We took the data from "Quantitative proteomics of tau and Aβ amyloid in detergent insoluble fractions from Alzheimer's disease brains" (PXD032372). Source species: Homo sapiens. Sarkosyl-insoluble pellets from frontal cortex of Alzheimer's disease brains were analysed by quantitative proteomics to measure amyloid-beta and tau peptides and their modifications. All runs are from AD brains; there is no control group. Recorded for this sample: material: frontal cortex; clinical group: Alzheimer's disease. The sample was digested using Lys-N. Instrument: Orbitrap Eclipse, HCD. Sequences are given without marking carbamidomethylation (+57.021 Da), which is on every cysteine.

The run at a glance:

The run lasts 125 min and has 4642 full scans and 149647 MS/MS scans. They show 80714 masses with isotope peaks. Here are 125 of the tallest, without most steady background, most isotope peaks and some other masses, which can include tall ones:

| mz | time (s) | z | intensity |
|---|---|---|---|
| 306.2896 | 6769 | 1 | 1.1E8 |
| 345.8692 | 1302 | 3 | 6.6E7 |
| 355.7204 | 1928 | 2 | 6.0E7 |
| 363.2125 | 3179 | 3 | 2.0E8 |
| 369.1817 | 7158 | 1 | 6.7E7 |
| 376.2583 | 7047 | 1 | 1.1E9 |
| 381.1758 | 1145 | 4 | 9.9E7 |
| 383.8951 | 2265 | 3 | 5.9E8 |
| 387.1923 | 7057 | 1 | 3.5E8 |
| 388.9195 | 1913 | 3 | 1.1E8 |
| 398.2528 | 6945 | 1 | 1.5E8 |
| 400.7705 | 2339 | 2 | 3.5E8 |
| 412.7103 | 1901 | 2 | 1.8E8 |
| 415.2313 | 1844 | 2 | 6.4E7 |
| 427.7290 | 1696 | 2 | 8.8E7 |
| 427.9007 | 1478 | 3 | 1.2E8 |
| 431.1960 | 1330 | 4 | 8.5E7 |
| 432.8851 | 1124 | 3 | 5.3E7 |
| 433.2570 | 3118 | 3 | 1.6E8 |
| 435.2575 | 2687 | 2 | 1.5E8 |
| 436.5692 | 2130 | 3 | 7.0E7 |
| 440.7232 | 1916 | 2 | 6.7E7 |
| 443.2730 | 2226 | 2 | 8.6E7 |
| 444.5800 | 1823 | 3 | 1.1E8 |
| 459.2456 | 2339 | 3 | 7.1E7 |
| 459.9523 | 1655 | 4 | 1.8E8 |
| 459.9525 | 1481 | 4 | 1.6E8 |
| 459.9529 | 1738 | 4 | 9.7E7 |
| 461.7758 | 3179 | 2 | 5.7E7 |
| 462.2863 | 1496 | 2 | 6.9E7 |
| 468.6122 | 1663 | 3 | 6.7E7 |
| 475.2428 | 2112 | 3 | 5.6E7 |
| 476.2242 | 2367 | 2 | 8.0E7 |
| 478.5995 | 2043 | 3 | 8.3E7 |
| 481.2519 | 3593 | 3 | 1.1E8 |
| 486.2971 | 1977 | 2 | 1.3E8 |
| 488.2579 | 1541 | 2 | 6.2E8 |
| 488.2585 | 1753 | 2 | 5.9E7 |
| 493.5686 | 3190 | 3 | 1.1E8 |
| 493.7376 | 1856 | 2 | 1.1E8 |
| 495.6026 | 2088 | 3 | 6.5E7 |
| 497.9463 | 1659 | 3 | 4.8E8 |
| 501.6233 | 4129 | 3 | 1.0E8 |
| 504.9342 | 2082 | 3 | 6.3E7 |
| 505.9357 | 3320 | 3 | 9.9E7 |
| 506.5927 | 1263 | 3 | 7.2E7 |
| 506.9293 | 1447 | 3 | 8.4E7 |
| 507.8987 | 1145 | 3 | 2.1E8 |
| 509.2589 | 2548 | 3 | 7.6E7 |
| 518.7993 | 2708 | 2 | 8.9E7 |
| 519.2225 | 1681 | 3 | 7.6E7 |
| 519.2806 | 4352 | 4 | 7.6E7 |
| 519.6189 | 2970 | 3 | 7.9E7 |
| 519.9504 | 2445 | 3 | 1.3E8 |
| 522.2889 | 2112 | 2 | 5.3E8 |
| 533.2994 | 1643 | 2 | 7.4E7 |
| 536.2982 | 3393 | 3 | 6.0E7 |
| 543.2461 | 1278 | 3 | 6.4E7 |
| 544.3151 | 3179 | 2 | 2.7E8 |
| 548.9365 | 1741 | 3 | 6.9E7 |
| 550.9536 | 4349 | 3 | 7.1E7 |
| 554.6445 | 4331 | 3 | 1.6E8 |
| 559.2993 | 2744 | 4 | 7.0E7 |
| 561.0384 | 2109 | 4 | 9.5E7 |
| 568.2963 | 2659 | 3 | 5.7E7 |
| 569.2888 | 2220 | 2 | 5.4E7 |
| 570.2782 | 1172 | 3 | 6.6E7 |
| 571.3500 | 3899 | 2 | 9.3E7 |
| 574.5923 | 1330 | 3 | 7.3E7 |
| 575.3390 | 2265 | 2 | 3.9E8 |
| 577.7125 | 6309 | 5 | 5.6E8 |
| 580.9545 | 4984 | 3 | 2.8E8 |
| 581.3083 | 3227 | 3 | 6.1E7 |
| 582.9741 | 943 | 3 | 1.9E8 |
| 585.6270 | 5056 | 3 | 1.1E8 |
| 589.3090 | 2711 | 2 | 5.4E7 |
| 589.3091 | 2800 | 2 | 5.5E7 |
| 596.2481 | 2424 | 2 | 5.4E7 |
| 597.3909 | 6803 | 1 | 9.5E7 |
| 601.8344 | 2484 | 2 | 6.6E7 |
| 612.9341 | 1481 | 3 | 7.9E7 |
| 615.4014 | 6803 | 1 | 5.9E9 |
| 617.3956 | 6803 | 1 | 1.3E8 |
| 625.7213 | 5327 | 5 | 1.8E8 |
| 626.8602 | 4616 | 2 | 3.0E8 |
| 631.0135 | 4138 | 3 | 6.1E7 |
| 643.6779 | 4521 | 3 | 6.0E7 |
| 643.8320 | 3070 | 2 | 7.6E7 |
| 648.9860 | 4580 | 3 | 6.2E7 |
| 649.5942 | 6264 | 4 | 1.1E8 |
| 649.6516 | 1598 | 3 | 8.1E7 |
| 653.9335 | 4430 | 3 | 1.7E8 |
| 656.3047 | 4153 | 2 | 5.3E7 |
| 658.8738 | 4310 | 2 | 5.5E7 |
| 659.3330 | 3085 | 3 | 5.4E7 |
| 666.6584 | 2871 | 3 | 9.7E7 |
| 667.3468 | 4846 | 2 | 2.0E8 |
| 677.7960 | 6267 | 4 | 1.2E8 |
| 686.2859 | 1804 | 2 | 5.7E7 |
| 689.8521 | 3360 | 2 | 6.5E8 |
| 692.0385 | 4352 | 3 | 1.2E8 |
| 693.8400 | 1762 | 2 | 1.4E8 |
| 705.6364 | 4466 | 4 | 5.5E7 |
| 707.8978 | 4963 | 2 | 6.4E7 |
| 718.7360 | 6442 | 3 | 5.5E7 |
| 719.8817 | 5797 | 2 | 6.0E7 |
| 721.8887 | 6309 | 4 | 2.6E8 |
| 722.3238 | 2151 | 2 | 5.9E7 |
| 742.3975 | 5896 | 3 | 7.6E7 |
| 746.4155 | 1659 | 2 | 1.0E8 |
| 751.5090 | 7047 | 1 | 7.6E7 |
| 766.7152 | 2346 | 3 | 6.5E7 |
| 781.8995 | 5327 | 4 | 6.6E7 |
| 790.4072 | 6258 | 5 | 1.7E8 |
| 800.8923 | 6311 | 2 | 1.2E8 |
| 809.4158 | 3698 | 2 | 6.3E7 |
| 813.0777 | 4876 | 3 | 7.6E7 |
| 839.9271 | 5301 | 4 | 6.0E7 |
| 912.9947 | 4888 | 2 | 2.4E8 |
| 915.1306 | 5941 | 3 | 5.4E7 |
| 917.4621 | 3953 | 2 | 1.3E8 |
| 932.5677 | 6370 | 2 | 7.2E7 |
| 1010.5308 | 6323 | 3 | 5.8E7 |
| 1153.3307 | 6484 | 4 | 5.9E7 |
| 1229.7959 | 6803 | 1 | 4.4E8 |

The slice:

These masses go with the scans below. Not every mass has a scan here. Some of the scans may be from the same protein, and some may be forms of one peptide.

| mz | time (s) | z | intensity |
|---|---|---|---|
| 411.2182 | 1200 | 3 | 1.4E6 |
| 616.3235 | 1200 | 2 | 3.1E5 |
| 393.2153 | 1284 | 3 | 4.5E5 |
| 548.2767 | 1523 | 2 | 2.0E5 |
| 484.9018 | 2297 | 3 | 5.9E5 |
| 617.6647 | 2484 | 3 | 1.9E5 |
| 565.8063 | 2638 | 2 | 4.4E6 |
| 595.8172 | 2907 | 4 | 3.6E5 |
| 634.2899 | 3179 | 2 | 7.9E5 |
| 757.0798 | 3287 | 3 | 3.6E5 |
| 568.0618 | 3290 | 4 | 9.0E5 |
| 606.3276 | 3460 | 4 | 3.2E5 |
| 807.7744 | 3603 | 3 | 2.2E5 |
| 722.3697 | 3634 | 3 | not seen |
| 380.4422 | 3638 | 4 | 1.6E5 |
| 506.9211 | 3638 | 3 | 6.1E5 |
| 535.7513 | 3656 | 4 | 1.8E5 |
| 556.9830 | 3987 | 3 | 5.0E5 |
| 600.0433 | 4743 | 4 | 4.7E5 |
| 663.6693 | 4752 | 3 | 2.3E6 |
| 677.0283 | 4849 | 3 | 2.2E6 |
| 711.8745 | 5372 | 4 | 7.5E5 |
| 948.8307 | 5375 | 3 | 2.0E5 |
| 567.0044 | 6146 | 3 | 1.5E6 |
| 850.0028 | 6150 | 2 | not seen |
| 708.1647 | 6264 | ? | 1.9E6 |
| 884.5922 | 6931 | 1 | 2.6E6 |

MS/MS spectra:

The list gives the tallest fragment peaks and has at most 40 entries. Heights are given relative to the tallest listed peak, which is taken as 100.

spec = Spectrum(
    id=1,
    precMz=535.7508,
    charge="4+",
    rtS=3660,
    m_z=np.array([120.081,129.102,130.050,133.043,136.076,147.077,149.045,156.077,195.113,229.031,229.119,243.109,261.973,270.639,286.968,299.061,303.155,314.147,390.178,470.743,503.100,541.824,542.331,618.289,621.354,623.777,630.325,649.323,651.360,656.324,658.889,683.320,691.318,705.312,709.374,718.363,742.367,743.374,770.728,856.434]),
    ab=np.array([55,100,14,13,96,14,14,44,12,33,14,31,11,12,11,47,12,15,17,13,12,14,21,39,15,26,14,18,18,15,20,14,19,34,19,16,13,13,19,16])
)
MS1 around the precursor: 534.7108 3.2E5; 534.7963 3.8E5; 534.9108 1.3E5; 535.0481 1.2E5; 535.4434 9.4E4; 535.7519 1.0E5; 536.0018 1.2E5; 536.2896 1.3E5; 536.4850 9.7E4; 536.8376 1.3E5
Labelled peaks: 120.081 = imm F, 136.076 = imm Y, 156.077 = y1, 243.109 = y2, 390.178 = y3, 618.289 = y5, 623.777 = b11 2+, 705.312 = b12 2+, 742.367 = b7-NH3
Peptide: KGDSKKDDEENYLDLFSH, probability 0.90

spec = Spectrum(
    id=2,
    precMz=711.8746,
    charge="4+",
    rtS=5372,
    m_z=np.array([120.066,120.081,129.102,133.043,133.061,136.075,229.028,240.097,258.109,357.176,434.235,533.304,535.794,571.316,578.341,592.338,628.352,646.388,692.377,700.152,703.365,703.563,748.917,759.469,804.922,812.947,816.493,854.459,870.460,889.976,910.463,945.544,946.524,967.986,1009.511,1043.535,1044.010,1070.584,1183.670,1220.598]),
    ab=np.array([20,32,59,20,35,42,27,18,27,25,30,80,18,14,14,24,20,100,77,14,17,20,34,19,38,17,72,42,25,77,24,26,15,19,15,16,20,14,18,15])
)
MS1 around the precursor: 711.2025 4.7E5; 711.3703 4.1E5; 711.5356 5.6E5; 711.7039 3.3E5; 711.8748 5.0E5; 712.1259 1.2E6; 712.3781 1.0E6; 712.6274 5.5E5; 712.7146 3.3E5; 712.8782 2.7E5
Labelled peaks: 120.066 = y1, 120.081 = b2-H2O 2+, 133.043 = imm C(cam), 357.176 = internal LQD, 434.235 = y4, 533.304 = y5, 535.794 = b9 2+, 571.316 = b5, 592.338 = b10 2+, 646.388 = y6, 692.377 = b12 2+, 748.917 = b13 2+, 759.469 = y7, 812.947 = b14 2+, 816.493 = y8, 870.460 = b15 2+, 945.544 = y9, 1070.584 = b9, 1183.670 = b10, 1220.598 = y11
Peptide: KQNLSKEELIAELQDCEGLIVRSAT, probability 0.99

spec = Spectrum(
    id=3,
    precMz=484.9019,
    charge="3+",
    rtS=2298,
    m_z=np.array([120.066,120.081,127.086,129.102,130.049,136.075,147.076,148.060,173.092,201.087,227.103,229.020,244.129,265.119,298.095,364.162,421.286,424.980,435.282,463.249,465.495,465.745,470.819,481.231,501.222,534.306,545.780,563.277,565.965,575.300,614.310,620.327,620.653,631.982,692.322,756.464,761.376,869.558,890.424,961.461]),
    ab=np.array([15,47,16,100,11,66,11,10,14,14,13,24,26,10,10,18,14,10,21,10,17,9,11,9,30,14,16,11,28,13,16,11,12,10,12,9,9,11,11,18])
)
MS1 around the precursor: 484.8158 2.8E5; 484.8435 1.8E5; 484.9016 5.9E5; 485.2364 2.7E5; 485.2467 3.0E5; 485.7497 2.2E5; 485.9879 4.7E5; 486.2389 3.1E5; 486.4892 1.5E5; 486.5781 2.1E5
Labelled peaks: 120.081 = imm F, 136.075 = imm Y, 364.162 = y3, 481.231 = y8 2+, 501.222 = y4, 563.277 = b5, 614.310 = y5, 692.322 = b6, 761.376 = y6, 890.424 = y7, 961.461 = y8
Peptide: KAEYAEFLHCKG, probability 0.99

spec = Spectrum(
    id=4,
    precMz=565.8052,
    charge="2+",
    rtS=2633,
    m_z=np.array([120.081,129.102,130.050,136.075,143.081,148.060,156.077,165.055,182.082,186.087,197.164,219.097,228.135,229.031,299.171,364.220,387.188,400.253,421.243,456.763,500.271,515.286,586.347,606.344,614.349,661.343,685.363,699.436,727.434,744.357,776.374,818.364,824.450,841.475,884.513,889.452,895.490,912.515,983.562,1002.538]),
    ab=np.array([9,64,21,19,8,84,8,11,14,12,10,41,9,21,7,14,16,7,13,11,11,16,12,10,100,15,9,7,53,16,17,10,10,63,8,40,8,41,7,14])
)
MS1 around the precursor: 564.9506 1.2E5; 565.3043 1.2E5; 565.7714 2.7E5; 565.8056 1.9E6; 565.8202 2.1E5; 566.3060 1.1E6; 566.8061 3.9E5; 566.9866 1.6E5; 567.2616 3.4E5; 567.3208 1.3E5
Labelled peaks: 130.050 = y1-H2O, 143.081 = internal AA, 148.060 = y1, 186.087 = internal NA, 219.097 = y2, 228.135 = internal IN, 299.171 = internal INA, 364.220 = b7 2+, 387.188 = internal VTAD, 400.253 = b4, 421.243 = b8 2+, 456.763 = b9 2+, 515.286 = b5, 614.349 = b6, 699.436 = a7, 727.434 = b7, 824.450 = b8-NH3, 841.475 = b8, 884.513 = a9, 895.490 = b9-NH3, 912.515 = b9, 983.562 = b10
Peptide: KVTADVINAAE, probability 0.99

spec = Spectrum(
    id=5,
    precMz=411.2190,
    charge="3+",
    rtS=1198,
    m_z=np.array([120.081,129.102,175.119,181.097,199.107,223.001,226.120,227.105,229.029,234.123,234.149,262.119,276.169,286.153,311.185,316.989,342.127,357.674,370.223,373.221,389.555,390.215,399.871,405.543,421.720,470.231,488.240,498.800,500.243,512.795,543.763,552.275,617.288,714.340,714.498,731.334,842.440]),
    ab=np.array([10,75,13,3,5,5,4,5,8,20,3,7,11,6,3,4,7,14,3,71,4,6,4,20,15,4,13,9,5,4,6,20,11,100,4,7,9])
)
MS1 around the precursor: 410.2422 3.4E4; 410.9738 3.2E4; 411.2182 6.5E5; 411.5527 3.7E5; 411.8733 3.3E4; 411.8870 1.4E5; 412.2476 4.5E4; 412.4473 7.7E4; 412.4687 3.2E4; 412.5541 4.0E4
Labelled peaks: 120.081 = imm F, 175.119 = y1, 181.097 = internal PT-H2O, 199.107 = internal PT, 226.120 = b2-NH3, 234.123 = internal NF-CO, 262.119 = internal NF, 276.169 = y2, 342.127 = internal PED, 357.674 = y6 2+, 373.221 = y3, 390.215 = b3, 405.543 = precursor-NH3 3+, 421.720 = y7 2+, 470.231 = y4-H2O, 488.240 = y4, 543.763 = y9-NH3 2+, 552.275 = y9 2+, 617.288 = y5, 714.340 = y6, 842.440 = y7
Peptide: KNFKPEDPTR, probability 0.99

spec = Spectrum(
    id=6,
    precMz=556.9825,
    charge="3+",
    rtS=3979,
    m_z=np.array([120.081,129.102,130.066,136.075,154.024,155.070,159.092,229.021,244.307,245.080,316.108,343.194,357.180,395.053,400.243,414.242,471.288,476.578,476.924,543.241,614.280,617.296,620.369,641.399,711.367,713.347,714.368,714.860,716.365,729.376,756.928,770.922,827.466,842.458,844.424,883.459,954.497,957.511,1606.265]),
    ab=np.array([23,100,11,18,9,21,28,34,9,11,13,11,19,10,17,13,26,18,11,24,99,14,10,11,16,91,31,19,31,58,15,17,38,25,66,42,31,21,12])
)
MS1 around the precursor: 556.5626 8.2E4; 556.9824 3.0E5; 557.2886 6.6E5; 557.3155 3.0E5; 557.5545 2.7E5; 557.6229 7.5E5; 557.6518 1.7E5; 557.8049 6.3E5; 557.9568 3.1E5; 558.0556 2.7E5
Labelled peaks: 129.102 = b2 2+, 159.092 = imm W, 343.194 = y4, 414.242 = b7 2+, 471.288 = y5, 641.399 = b6, 711.367 = y7-H2O, 729.376 = y7, 770.922 = y14 2+, 827.466 = b7, 842.458 = y8
Peptide: KKSPLSWIEEKGPGL, probability 0.99
Likely co-fragmented peptide: KLMDEVAGIVAARHC, 3+, precursor 557.29. Ions: 316.108 = y2, 543.241 = y4, 614.280 = y5, 617.296 = b5, 713.347 = y6, 716.365 = b6, 844.424 = b8, 883.459 = y8, 954.497 = y9, 957.511 = b9

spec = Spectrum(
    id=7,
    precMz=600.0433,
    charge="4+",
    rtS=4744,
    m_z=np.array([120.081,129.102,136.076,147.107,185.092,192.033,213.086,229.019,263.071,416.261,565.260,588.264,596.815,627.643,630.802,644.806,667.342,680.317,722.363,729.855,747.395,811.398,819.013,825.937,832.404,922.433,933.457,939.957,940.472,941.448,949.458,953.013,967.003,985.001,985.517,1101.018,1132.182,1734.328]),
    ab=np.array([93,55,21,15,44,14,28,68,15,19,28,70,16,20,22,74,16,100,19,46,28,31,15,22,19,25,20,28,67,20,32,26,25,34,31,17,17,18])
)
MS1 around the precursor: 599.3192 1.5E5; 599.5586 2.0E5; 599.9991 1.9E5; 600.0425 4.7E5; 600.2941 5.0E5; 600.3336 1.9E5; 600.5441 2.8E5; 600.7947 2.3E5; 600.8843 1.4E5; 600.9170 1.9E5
Labelled peaks: 120.081 = imm F, 565.260 = y5, 588.264 = b10 2+, 644.806 = b11 2+, 667.342 = y12-H2O 2+, 680.317 = b12 2+, 729.855 = b13 2+, 811.398 = y7, 922.433 = y8-NH3
Peptide: KEAQSRCGEEIAVQFVDM(+15.99)VKG, probability 0.90

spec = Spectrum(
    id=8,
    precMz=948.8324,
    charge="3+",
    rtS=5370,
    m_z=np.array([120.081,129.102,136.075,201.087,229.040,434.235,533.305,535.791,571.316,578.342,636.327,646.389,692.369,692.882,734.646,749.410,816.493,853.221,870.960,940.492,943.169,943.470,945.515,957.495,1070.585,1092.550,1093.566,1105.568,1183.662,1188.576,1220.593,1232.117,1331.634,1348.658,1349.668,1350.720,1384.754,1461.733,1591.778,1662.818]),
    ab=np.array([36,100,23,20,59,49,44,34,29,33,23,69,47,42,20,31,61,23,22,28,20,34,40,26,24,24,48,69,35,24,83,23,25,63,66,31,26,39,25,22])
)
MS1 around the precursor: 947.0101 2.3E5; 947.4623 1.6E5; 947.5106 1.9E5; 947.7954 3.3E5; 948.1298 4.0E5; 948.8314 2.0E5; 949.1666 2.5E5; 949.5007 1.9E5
Same neutral mass as scan 2, at another charge and at about the same time. Shared peaks include that scan's b9 2+, b10, b12 2+, y4, y5, y6, y8 and y11.
Labelled peaks: 120.081 = b2-H2O 2+, 201.087 = internal AE, 434.235 = y4, 533.305 = y5, 535.791 = b9 2+, 571.316 = b5, 646.389 = y6, 692.369 = b12 2+, 816.493 = y8, 943.169 = precursor-NH3 3+, 957.495 = b8, 1070.585 = b9, 1105.568 = y10, 1183.662 = b10, 1220.593 = y11, 1331.634 = y12-NH3, 1348.658 = y12, 1349.668 = y24-H2O 2+, 1461.733 = y13
Peptide: KQNLSKEELIAELQDCEGLIVRSAT, probability 0.99

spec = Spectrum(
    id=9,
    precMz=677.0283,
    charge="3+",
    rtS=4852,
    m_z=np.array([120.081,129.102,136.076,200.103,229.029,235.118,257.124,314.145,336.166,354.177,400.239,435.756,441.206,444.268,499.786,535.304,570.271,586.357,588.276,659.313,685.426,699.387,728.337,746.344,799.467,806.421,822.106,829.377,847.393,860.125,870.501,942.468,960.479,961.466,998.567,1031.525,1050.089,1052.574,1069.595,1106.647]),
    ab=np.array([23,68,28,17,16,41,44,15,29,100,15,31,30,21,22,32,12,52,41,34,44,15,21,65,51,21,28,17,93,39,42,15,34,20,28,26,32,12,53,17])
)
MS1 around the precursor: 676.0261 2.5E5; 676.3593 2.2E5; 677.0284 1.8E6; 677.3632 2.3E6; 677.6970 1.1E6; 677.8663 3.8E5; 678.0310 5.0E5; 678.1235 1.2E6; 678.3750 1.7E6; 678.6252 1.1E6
Labelled peaks: 120.081 = imm F, 200.103 = internal AQ, 235.118 = internal PH, 257.124 = y2, 314.145 = internal NAQ, 336.166 = y3-H2O, 354.177 = y3, 400.239 = b8 2+, 435.756 = b9 2+, 441.206 = y4, 499.786 = b10 2+, 535.304 = b11 2+, 570.271 = y5-H2O, 586.357 = b6, 588.276 = y5, 659.313 = y6, 685.426 = b7, 728.337 = y7-H2O, 746.344 = y7, 799.467 = b8, 829.377 = y8-H2O, 847.393 = y8, 870.501 = b9, 942.468 = y9-H2O, 960.479 = y9, 998.567 = b10, 1031.525 = y10, 1052.574 = b11-NH3, 1069.595 = b11
Peptide: KSLTGVVNAQALTSAFSPHT, probability 0.99

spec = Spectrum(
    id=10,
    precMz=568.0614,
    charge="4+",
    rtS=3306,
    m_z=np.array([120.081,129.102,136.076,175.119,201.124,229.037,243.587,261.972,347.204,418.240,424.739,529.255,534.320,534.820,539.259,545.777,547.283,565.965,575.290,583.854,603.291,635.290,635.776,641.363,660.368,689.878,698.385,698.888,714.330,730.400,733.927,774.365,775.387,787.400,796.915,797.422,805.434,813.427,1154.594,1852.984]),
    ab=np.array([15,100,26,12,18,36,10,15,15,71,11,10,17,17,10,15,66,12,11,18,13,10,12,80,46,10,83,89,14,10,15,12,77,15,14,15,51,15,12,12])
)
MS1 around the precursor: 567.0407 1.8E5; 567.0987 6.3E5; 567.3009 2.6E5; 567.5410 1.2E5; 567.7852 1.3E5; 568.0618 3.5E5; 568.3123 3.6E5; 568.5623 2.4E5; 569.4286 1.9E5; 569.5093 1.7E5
Labelled peaks: 175.119 = y1, 347.204 = y3, 418.240 = y4, 534.320 = b11 2+, 534.820 = b11 2+ M+1, 547.283 = y5, 583.854 = b12 2+, 641.363 = b13 2+, 660.368 = y6, 689.878 = b14-NH3 2+, 698.385 = b14 2+, 698.888 = b14 2+ M+1, 775.387 = y7, 796.915 = b16-NH3 2+, 797.422 = b16-NH3 2+ M+1, 805.434 = b16 2+
Peptide: KLQVVGRAGTGVDNVDLEAATR, probability 0.90

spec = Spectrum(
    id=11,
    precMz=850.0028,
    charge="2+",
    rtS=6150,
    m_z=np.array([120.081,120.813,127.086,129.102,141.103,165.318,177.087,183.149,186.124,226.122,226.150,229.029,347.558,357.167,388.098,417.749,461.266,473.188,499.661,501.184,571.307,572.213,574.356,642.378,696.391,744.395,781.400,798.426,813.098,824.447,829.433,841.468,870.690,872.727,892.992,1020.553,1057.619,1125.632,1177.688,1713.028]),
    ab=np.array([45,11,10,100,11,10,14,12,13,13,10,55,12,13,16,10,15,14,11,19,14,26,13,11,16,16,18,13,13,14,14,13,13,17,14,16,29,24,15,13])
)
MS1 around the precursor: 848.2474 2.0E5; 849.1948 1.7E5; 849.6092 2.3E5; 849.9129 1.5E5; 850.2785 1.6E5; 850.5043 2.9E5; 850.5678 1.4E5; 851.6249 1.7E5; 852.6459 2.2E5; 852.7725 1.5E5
Labelled peaks: 129.102 = y1-H2O, 461.266 = y4, 574.356 = y5, 642.378 = b6, 1057.619 = y9, 1125.632 = b10
Peptide: KSVDLVIQELINTVK, probability 0.60 / something unlisted, probability 0.40

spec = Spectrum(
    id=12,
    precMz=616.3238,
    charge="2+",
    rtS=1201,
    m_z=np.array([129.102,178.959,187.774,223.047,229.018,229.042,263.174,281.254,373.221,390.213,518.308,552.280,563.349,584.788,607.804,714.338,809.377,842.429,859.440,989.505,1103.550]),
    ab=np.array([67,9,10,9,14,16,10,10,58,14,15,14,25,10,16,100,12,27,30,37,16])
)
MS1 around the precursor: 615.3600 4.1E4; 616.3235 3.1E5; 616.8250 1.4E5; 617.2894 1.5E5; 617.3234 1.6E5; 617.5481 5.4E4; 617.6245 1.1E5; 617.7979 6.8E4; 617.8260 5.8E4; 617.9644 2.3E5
Same neutral mass as scan 5, in a different charge state and at about the same time. Shared peaks include scan 5's b3, y3, y6, y7 and y9 2+.
Labelled peaks: 373.221 = y3, 390.213 = b3, 518.308 = b4, 552.280 = y9 2+, 607.804 = precursor-NH3 2+, 714.338 = y6, 842.429 = y7, 859.440 = b7, 989.505 = y8, 1103.550 = y9
Peptide: KNFKPEDPTR, probability 0.99

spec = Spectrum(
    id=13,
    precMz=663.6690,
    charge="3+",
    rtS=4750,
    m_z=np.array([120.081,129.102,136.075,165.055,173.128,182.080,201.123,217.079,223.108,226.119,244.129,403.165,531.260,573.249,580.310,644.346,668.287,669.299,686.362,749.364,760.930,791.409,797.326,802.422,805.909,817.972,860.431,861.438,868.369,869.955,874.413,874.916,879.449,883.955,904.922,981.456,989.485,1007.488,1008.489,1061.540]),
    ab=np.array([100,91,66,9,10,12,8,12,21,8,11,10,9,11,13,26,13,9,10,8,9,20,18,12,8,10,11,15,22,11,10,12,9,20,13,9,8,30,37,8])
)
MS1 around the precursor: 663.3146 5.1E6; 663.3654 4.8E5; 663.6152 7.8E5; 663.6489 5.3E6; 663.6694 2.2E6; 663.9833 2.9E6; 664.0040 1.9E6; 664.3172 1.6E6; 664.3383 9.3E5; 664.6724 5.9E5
Labelled peaks: 120.081 = imm F, 136.075 = imm Y, 223.108 = y2, 531.260 = y8 2+, 802.422 = b13 2+, 874.413 = y14 2+, 874.916 = y14 2+ M+1, 883.955 = b14 2+
Peptide: KLTVEDLEKERDFYFG, probability 0.90
Likely co-fragmented peptide: KCLELFSELAEDKENY, 3+, precursor 663.31. Ions: 182.080 = y1, 644.346 = b5, 668.287 = y5, 791.409 = b6, 868.369 = y7, 981.456 = y8, 1007.488 = b8

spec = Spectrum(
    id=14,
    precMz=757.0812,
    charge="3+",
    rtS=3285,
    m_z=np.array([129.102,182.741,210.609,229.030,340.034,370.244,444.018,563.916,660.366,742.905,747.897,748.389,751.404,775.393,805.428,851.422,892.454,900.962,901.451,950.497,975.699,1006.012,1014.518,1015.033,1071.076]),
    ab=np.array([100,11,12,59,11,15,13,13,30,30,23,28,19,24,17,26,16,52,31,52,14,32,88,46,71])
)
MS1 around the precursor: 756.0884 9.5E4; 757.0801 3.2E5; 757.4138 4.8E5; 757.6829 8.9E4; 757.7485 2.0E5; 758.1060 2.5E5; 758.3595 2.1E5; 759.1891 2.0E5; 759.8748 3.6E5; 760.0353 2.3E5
Same neutral mass as scan 10, at another charge and at about the same time. Shared peaks include scan 10's b16 2+, y6 and y7.
Labelled peaks: 370.244 = b3, 660.366 = y6, 751.404 = precursor-NH3 3+, 775.393 = y7, 805.428 = b16 2+, 851.422 = y17 2+, 892.454 = y18-NH3 2+, 900.962 = y18 2+, 950.497 = y19 2+, 1006.012 = y20-NH3 2+, 1014.518 = y20 2+, 1071.076 = y21 2+
Peptide: KLQVVGRAGTGVDNVDLEAATR, probability 0.90

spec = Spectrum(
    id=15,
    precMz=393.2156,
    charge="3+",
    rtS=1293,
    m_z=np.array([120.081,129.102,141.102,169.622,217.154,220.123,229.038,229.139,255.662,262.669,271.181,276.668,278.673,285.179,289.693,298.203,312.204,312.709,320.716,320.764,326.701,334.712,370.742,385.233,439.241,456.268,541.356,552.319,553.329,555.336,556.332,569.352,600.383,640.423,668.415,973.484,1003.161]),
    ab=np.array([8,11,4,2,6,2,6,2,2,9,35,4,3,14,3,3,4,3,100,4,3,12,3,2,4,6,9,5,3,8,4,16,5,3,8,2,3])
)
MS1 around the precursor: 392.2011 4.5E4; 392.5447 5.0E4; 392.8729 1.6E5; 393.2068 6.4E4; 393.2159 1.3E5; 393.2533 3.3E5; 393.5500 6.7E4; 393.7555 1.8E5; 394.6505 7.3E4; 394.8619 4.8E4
Labelled peaks: 334.712 = b6 2+, 456.268 = b8 2+, 555.336 = b5, 640.423 = a6, 668.415 = b6
Peptide: KRQAAIDKM(+15.99)T, probability 0.45 / something unlisted, probability 0.55

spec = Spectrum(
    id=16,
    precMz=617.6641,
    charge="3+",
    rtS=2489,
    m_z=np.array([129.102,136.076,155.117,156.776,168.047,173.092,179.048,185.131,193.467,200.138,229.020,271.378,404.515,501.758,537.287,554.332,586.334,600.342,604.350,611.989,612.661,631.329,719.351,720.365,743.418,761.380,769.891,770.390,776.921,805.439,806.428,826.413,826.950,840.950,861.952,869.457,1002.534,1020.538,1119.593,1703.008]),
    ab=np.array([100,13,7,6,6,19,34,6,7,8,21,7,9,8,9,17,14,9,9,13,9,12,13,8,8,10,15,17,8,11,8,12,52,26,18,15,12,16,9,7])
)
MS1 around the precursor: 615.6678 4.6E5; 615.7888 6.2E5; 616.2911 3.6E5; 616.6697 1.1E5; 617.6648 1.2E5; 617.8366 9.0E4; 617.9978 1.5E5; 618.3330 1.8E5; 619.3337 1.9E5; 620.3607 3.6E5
Labelled peaks: 136.076 = imm Y, 179.048 = y1, 200.138 = b2, 611.989 = precursor-NH3 3+, 719.351 = y6, 761.380 = y13-NH3 2+, 769.891 = y13 2+, 770.390 = y13 2+ M+1, 826.413 = y14 2+, 861.952 = y15 2+
Peptide: KALTSVVNYREPKSVC, probability 0.90

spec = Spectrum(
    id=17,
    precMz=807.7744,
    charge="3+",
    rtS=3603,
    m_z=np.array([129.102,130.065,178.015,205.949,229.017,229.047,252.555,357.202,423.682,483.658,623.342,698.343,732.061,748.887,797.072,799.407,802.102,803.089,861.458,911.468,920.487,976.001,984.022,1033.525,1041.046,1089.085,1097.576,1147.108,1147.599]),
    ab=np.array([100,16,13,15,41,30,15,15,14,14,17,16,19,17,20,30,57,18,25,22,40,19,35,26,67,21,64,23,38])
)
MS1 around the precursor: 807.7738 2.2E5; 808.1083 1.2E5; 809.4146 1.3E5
Labelled peaks: 623.342 = y10 2+, 748.887 = y12 2+, 799.407 = y13 2+, 802.102 = precursor-NH3 3+, 861.458 = y7, 911.468 = y15-NH3 2+, 984.022 = y16 2+, 1041.046 = y17 2+, 1089.085 = y18-NH3 2+, 1097.576 = y18 2+, 1147.108 = y19 2+
Peptide: KVLNQQLTNHIRDTLPNFRN, probability 0.90

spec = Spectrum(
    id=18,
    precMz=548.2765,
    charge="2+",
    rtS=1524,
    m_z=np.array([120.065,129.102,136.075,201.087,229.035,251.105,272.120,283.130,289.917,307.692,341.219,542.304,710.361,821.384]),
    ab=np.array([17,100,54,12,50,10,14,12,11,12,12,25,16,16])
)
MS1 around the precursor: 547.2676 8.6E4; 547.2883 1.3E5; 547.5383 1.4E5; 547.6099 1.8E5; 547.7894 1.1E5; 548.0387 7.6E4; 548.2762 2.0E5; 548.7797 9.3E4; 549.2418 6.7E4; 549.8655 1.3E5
Labelled peaks: 120.065 = y1, 136.075 = imm Y, 283.130 = y2, 542.304 = b4
Peptide: KYLHPSSYT, probability 0.90

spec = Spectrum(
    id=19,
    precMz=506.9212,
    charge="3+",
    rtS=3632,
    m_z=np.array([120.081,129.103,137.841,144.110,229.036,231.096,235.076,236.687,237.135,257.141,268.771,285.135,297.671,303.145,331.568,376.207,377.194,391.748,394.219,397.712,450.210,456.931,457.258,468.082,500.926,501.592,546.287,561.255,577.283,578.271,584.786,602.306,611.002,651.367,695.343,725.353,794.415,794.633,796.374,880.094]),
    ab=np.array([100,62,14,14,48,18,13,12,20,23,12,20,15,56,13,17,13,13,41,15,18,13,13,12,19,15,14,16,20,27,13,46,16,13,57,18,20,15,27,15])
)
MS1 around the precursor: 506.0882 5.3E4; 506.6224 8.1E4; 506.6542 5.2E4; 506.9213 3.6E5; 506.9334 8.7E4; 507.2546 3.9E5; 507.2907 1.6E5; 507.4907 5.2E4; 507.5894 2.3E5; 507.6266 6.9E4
Labelled peaks: 120.081 = b2-H2O 2+, 231.096 = internal TE, 237.135 = internal HV, 285.135 = y2-H2O, 297.671 = b5 2+, 303.145 = y2, 376.207 = b3-H2O, 377.194 = b3-NH3, 394.219 = b3, 397.712 = b7 2+, 450.210 = y3, 578.271 = y4, 794.415 = b7, 796.374 = y6
Peptide: KQHVTEAFQFHF, probability 0.99

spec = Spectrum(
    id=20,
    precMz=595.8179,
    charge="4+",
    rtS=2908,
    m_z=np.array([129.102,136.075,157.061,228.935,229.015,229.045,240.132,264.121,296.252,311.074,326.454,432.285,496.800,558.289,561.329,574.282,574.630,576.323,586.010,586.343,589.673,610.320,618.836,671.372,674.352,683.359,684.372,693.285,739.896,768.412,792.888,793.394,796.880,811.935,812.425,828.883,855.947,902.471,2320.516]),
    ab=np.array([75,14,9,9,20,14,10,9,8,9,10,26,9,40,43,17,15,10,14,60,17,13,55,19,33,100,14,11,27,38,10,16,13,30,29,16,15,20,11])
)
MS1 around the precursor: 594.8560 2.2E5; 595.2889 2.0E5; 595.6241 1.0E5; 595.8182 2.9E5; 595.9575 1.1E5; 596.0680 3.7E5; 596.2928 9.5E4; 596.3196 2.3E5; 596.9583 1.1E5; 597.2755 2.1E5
Labelled peaks: 432.285 = y7 2+, 496.800 = y8 2+, 558.289 = b5, 561.329 = y9 2+, 610.320 = y10-NH3 2+, 618.836 = y10 2+, 671.372 = b6, 674.352 = y11-H2O 2+, 683.359 = y11 2+, 684.372 = y18 3+, 739.896 = y12 2+, 768.412 = y13 2+, 811.935 = y14 2+, 902.471 = b9
Peptide: KSNIDISSGLEDEEPKRPLPR, probability 0.99

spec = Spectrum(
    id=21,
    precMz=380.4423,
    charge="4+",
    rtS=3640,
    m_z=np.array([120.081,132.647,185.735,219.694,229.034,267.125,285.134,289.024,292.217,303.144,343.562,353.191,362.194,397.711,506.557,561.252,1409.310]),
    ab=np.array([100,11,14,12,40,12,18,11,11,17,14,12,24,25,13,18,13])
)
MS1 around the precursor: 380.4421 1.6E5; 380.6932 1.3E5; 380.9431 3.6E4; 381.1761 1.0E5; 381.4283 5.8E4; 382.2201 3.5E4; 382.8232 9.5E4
Labelled peaks: 120.081 = b2-H2O 2+, 285.134 = y2-H2O, 303.144 = y2, 353.191 = b6-H2O 2+, 362.194 = b6 2+, 397.711 = b7 2+, 561.252 = y4-NH3
Peptide: KQHVTEAFQFHF, probability 0.90

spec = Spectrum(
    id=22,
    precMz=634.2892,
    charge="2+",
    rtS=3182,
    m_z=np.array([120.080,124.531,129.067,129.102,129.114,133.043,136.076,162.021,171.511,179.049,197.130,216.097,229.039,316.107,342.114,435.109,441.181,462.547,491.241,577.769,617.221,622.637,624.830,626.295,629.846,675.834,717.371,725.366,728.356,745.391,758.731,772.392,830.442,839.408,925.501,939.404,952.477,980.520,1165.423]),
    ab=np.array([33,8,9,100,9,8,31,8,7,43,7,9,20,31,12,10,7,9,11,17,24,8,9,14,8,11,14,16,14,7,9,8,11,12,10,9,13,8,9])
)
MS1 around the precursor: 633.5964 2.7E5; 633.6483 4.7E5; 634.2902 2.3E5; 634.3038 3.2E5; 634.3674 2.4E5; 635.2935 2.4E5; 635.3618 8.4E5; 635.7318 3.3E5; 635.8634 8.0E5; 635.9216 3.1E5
Labelled peaks: 120.080 = imm F, 133.043 = imm C(cam), 136.076 = imm Y, 179.049 = y1, 316.107 = y2, 939.404 = y7, 952.477 = b8
Peptide: KAEYAEFLHC, probability 0.90

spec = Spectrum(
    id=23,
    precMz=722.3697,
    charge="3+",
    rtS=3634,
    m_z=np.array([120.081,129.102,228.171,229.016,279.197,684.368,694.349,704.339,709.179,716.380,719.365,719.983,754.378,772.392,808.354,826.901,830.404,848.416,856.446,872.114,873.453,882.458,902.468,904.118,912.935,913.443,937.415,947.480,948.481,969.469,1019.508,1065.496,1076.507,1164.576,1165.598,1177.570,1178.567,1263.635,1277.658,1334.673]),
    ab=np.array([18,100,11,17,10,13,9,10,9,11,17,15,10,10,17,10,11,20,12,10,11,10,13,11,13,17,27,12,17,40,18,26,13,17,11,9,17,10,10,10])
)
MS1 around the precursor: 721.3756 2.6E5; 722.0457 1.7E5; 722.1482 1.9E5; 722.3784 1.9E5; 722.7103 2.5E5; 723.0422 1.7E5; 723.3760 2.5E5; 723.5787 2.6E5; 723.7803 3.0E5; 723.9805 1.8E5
Labelled peaks: 120.081 = imm F, 228.171 = b2, 684.368 = b7, 716.380 = precursor-H2O 3+, 808.354 = y7, 826.901 = y15 2+, 873.453 = b16 2+, 902.468 = b9, 912.935 = y17 2+, 913.443 = y17 2+ M+1, 937.415 = y8, 969.469 = y18 2+, 1065.496 = y9, 1164.576 = y10, 1263.635 = y11, 1334.673 = y12
Peptide: KVIGDGNFAVVKECIDRSTG, probability 0.99
Likely co-fragmented peptide: KQKGADFLVTEVENGGSLGSK, 3+, precursor 722.05. Ions: 719.365 = y8, 848.416 = y9, 947.480 = y10, 1177.570 = y12

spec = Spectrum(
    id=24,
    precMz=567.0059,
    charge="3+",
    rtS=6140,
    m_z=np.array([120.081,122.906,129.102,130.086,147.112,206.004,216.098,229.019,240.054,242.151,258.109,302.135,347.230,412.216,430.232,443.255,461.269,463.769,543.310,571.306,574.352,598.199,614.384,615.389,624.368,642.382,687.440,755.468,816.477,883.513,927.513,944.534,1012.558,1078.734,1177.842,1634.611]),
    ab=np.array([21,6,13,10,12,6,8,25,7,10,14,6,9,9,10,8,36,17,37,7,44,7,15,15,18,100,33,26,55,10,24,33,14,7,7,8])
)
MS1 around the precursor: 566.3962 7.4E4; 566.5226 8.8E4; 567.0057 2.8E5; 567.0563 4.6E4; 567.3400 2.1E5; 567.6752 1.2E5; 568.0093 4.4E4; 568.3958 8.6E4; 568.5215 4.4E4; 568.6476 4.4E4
Labelled peaks: 129.102 = y1-H2O, 130.086 = y1-NH3, 147.112 = y1, 216.098 = internal NT, 242.151 = internal IQ, 258.109 = internal QE, 302.135 = internal SVD, 347.230 = y3, 412.216 = b4-H2O, 430.232 = b4, 443.255 = y4-H2O, 461.269 = y4, 463.769 = y8-H2O 2+, 543.310 = b5, 574.352 = y5, 614.384 = a6, 624.368 = b6-H2O, 642.382 = b6, 687.440 = y6, 755.468 = b7, 816.477 = y7, 883.513 = b8, 927.513 = y8-NH3, 944.534 = y8, 1012.558 = b9
Peptide: KSVDLVIQELINTVK, probability 0.99

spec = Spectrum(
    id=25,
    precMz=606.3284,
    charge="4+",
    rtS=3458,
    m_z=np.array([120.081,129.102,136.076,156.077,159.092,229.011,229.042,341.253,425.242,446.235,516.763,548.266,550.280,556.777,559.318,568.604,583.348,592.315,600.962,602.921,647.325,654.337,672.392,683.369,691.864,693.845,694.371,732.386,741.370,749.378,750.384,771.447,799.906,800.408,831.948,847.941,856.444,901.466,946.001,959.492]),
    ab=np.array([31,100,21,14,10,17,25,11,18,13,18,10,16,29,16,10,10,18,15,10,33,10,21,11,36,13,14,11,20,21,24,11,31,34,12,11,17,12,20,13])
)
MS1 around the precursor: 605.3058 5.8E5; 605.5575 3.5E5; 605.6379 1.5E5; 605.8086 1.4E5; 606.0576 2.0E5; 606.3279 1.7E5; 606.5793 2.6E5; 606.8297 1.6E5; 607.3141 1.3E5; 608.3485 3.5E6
Labelled peaks: 120.081 = imm F, 341.253 = b3, 550.280 = y4, 583.348 = b5, 647.325 = y5, 691.864 = y11 2+, 732.386 = y18 3+, 749.378 = y12 2+, 799.906 = y13 2+, 800.408 = y13 2+ M+1, 831.948 = b14 2+, 847.941 = y14-NH3 2+, 856.444 = y14 2+
Peptide: KVLNQQLTN(+0.98)HIRDTLPNFRN, probability 0.98

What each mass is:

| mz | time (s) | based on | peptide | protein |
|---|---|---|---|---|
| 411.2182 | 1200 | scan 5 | KNFKPEDPTR | DNM3 |
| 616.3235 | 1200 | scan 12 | KNFKPEDPTR | DNM3 |
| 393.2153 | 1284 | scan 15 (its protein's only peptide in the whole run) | KRQAAIDKM(+15.99)T (only a guess) | EEFSEC, if the peptide is right (rests on one peptide) |
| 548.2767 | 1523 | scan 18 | KYLHPSSYT | CUL2 |
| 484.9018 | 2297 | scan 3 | KAEYAEFLHCKG | DNM3 |
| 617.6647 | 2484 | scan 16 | KALTSVVNYREPKSVC | CUL2 |
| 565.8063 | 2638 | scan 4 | KVTADVINAAE | PHGDH |
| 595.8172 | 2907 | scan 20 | KSNIDISSGLEDEEPKRPLPR | PITPNM3 |
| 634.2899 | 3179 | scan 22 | KAEYAEFLHC | DNM3 |
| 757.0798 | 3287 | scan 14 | KLQVVGRAGTGVDNVDLEAATR | PHGDH |
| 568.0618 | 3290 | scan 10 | KLQVVGRAGTGVDNVDLEAATR | PHGDH |
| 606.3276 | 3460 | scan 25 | KVLNQQLTN(+0.98)HIRDTLPNFRN | DNM3 |
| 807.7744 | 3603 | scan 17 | KVLNQQLTNHIRDTLPNFRN | DNM3 |
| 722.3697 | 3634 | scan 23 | KVIGDGNFAVVKECIDRSTG | DCLK2 |
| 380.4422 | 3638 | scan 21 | KQHVTEAFQFHF | PHGDH |
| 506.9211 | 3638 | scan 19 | KQHVTEAFQFHF | PHGDH |
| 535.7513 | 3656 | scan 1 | KGDSKKDDEENYLDLFSH | KHDRBS1 |
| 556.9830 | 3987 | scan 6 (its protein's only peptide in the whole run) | KKSPLSWIEEKGPGL | BLVRA (rests on one peptide) |
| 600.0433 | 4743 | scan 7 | KEAQSRCGEEIAVQFVDM(+15.99)VKG | PHGDH |
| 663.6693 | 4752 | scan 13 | KLTVEDLEKERDFYFG | MAPRE1 |
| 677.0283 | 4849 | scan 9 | KSLTGVVNAQALTSAFSPHT | PHGDH |
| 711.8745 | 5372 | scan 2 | KQNLSKEELIAELQDCEGLIVRSAT | PHGDH |
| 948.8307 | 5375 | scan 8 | KQNLSKEELIAELQDCEGLIVRSAT | PHGDH |
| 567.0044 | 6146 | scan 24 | KSVDLVIQELINTVK | DNM3 |
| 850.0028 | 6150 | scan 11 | KSVDLVIQELINTVK (uncertain) | DNM3, if the peptide is right |
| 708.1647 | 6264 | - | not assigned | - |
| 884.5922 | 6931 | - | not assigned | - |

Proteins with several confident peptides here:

- Scans 2, 4, 7, 8, 9, 10, 14, 19 and 21: 6 peptides of D-3-phosphoglycerate dehydrogenase (PHGDH, O43175). These scans cover residues 33-90, 289-329 and 522-533 of its 533 residues.
- Scans 3, 5, 12, 17, 22, 24 and 25: 5 peptides of Dynamin-3 (DNM3, Q9UQ16). These scans cover residues 77-88, 279-298, 315-324 and 426-440 of its 869 residues. Scan 11 may belong here too.
- Scans 16 and 18: 2 peptides of Cullin-2 (CUL2, Q13617). These scans cover residues 252-260 and 370-385 of its 745 residues.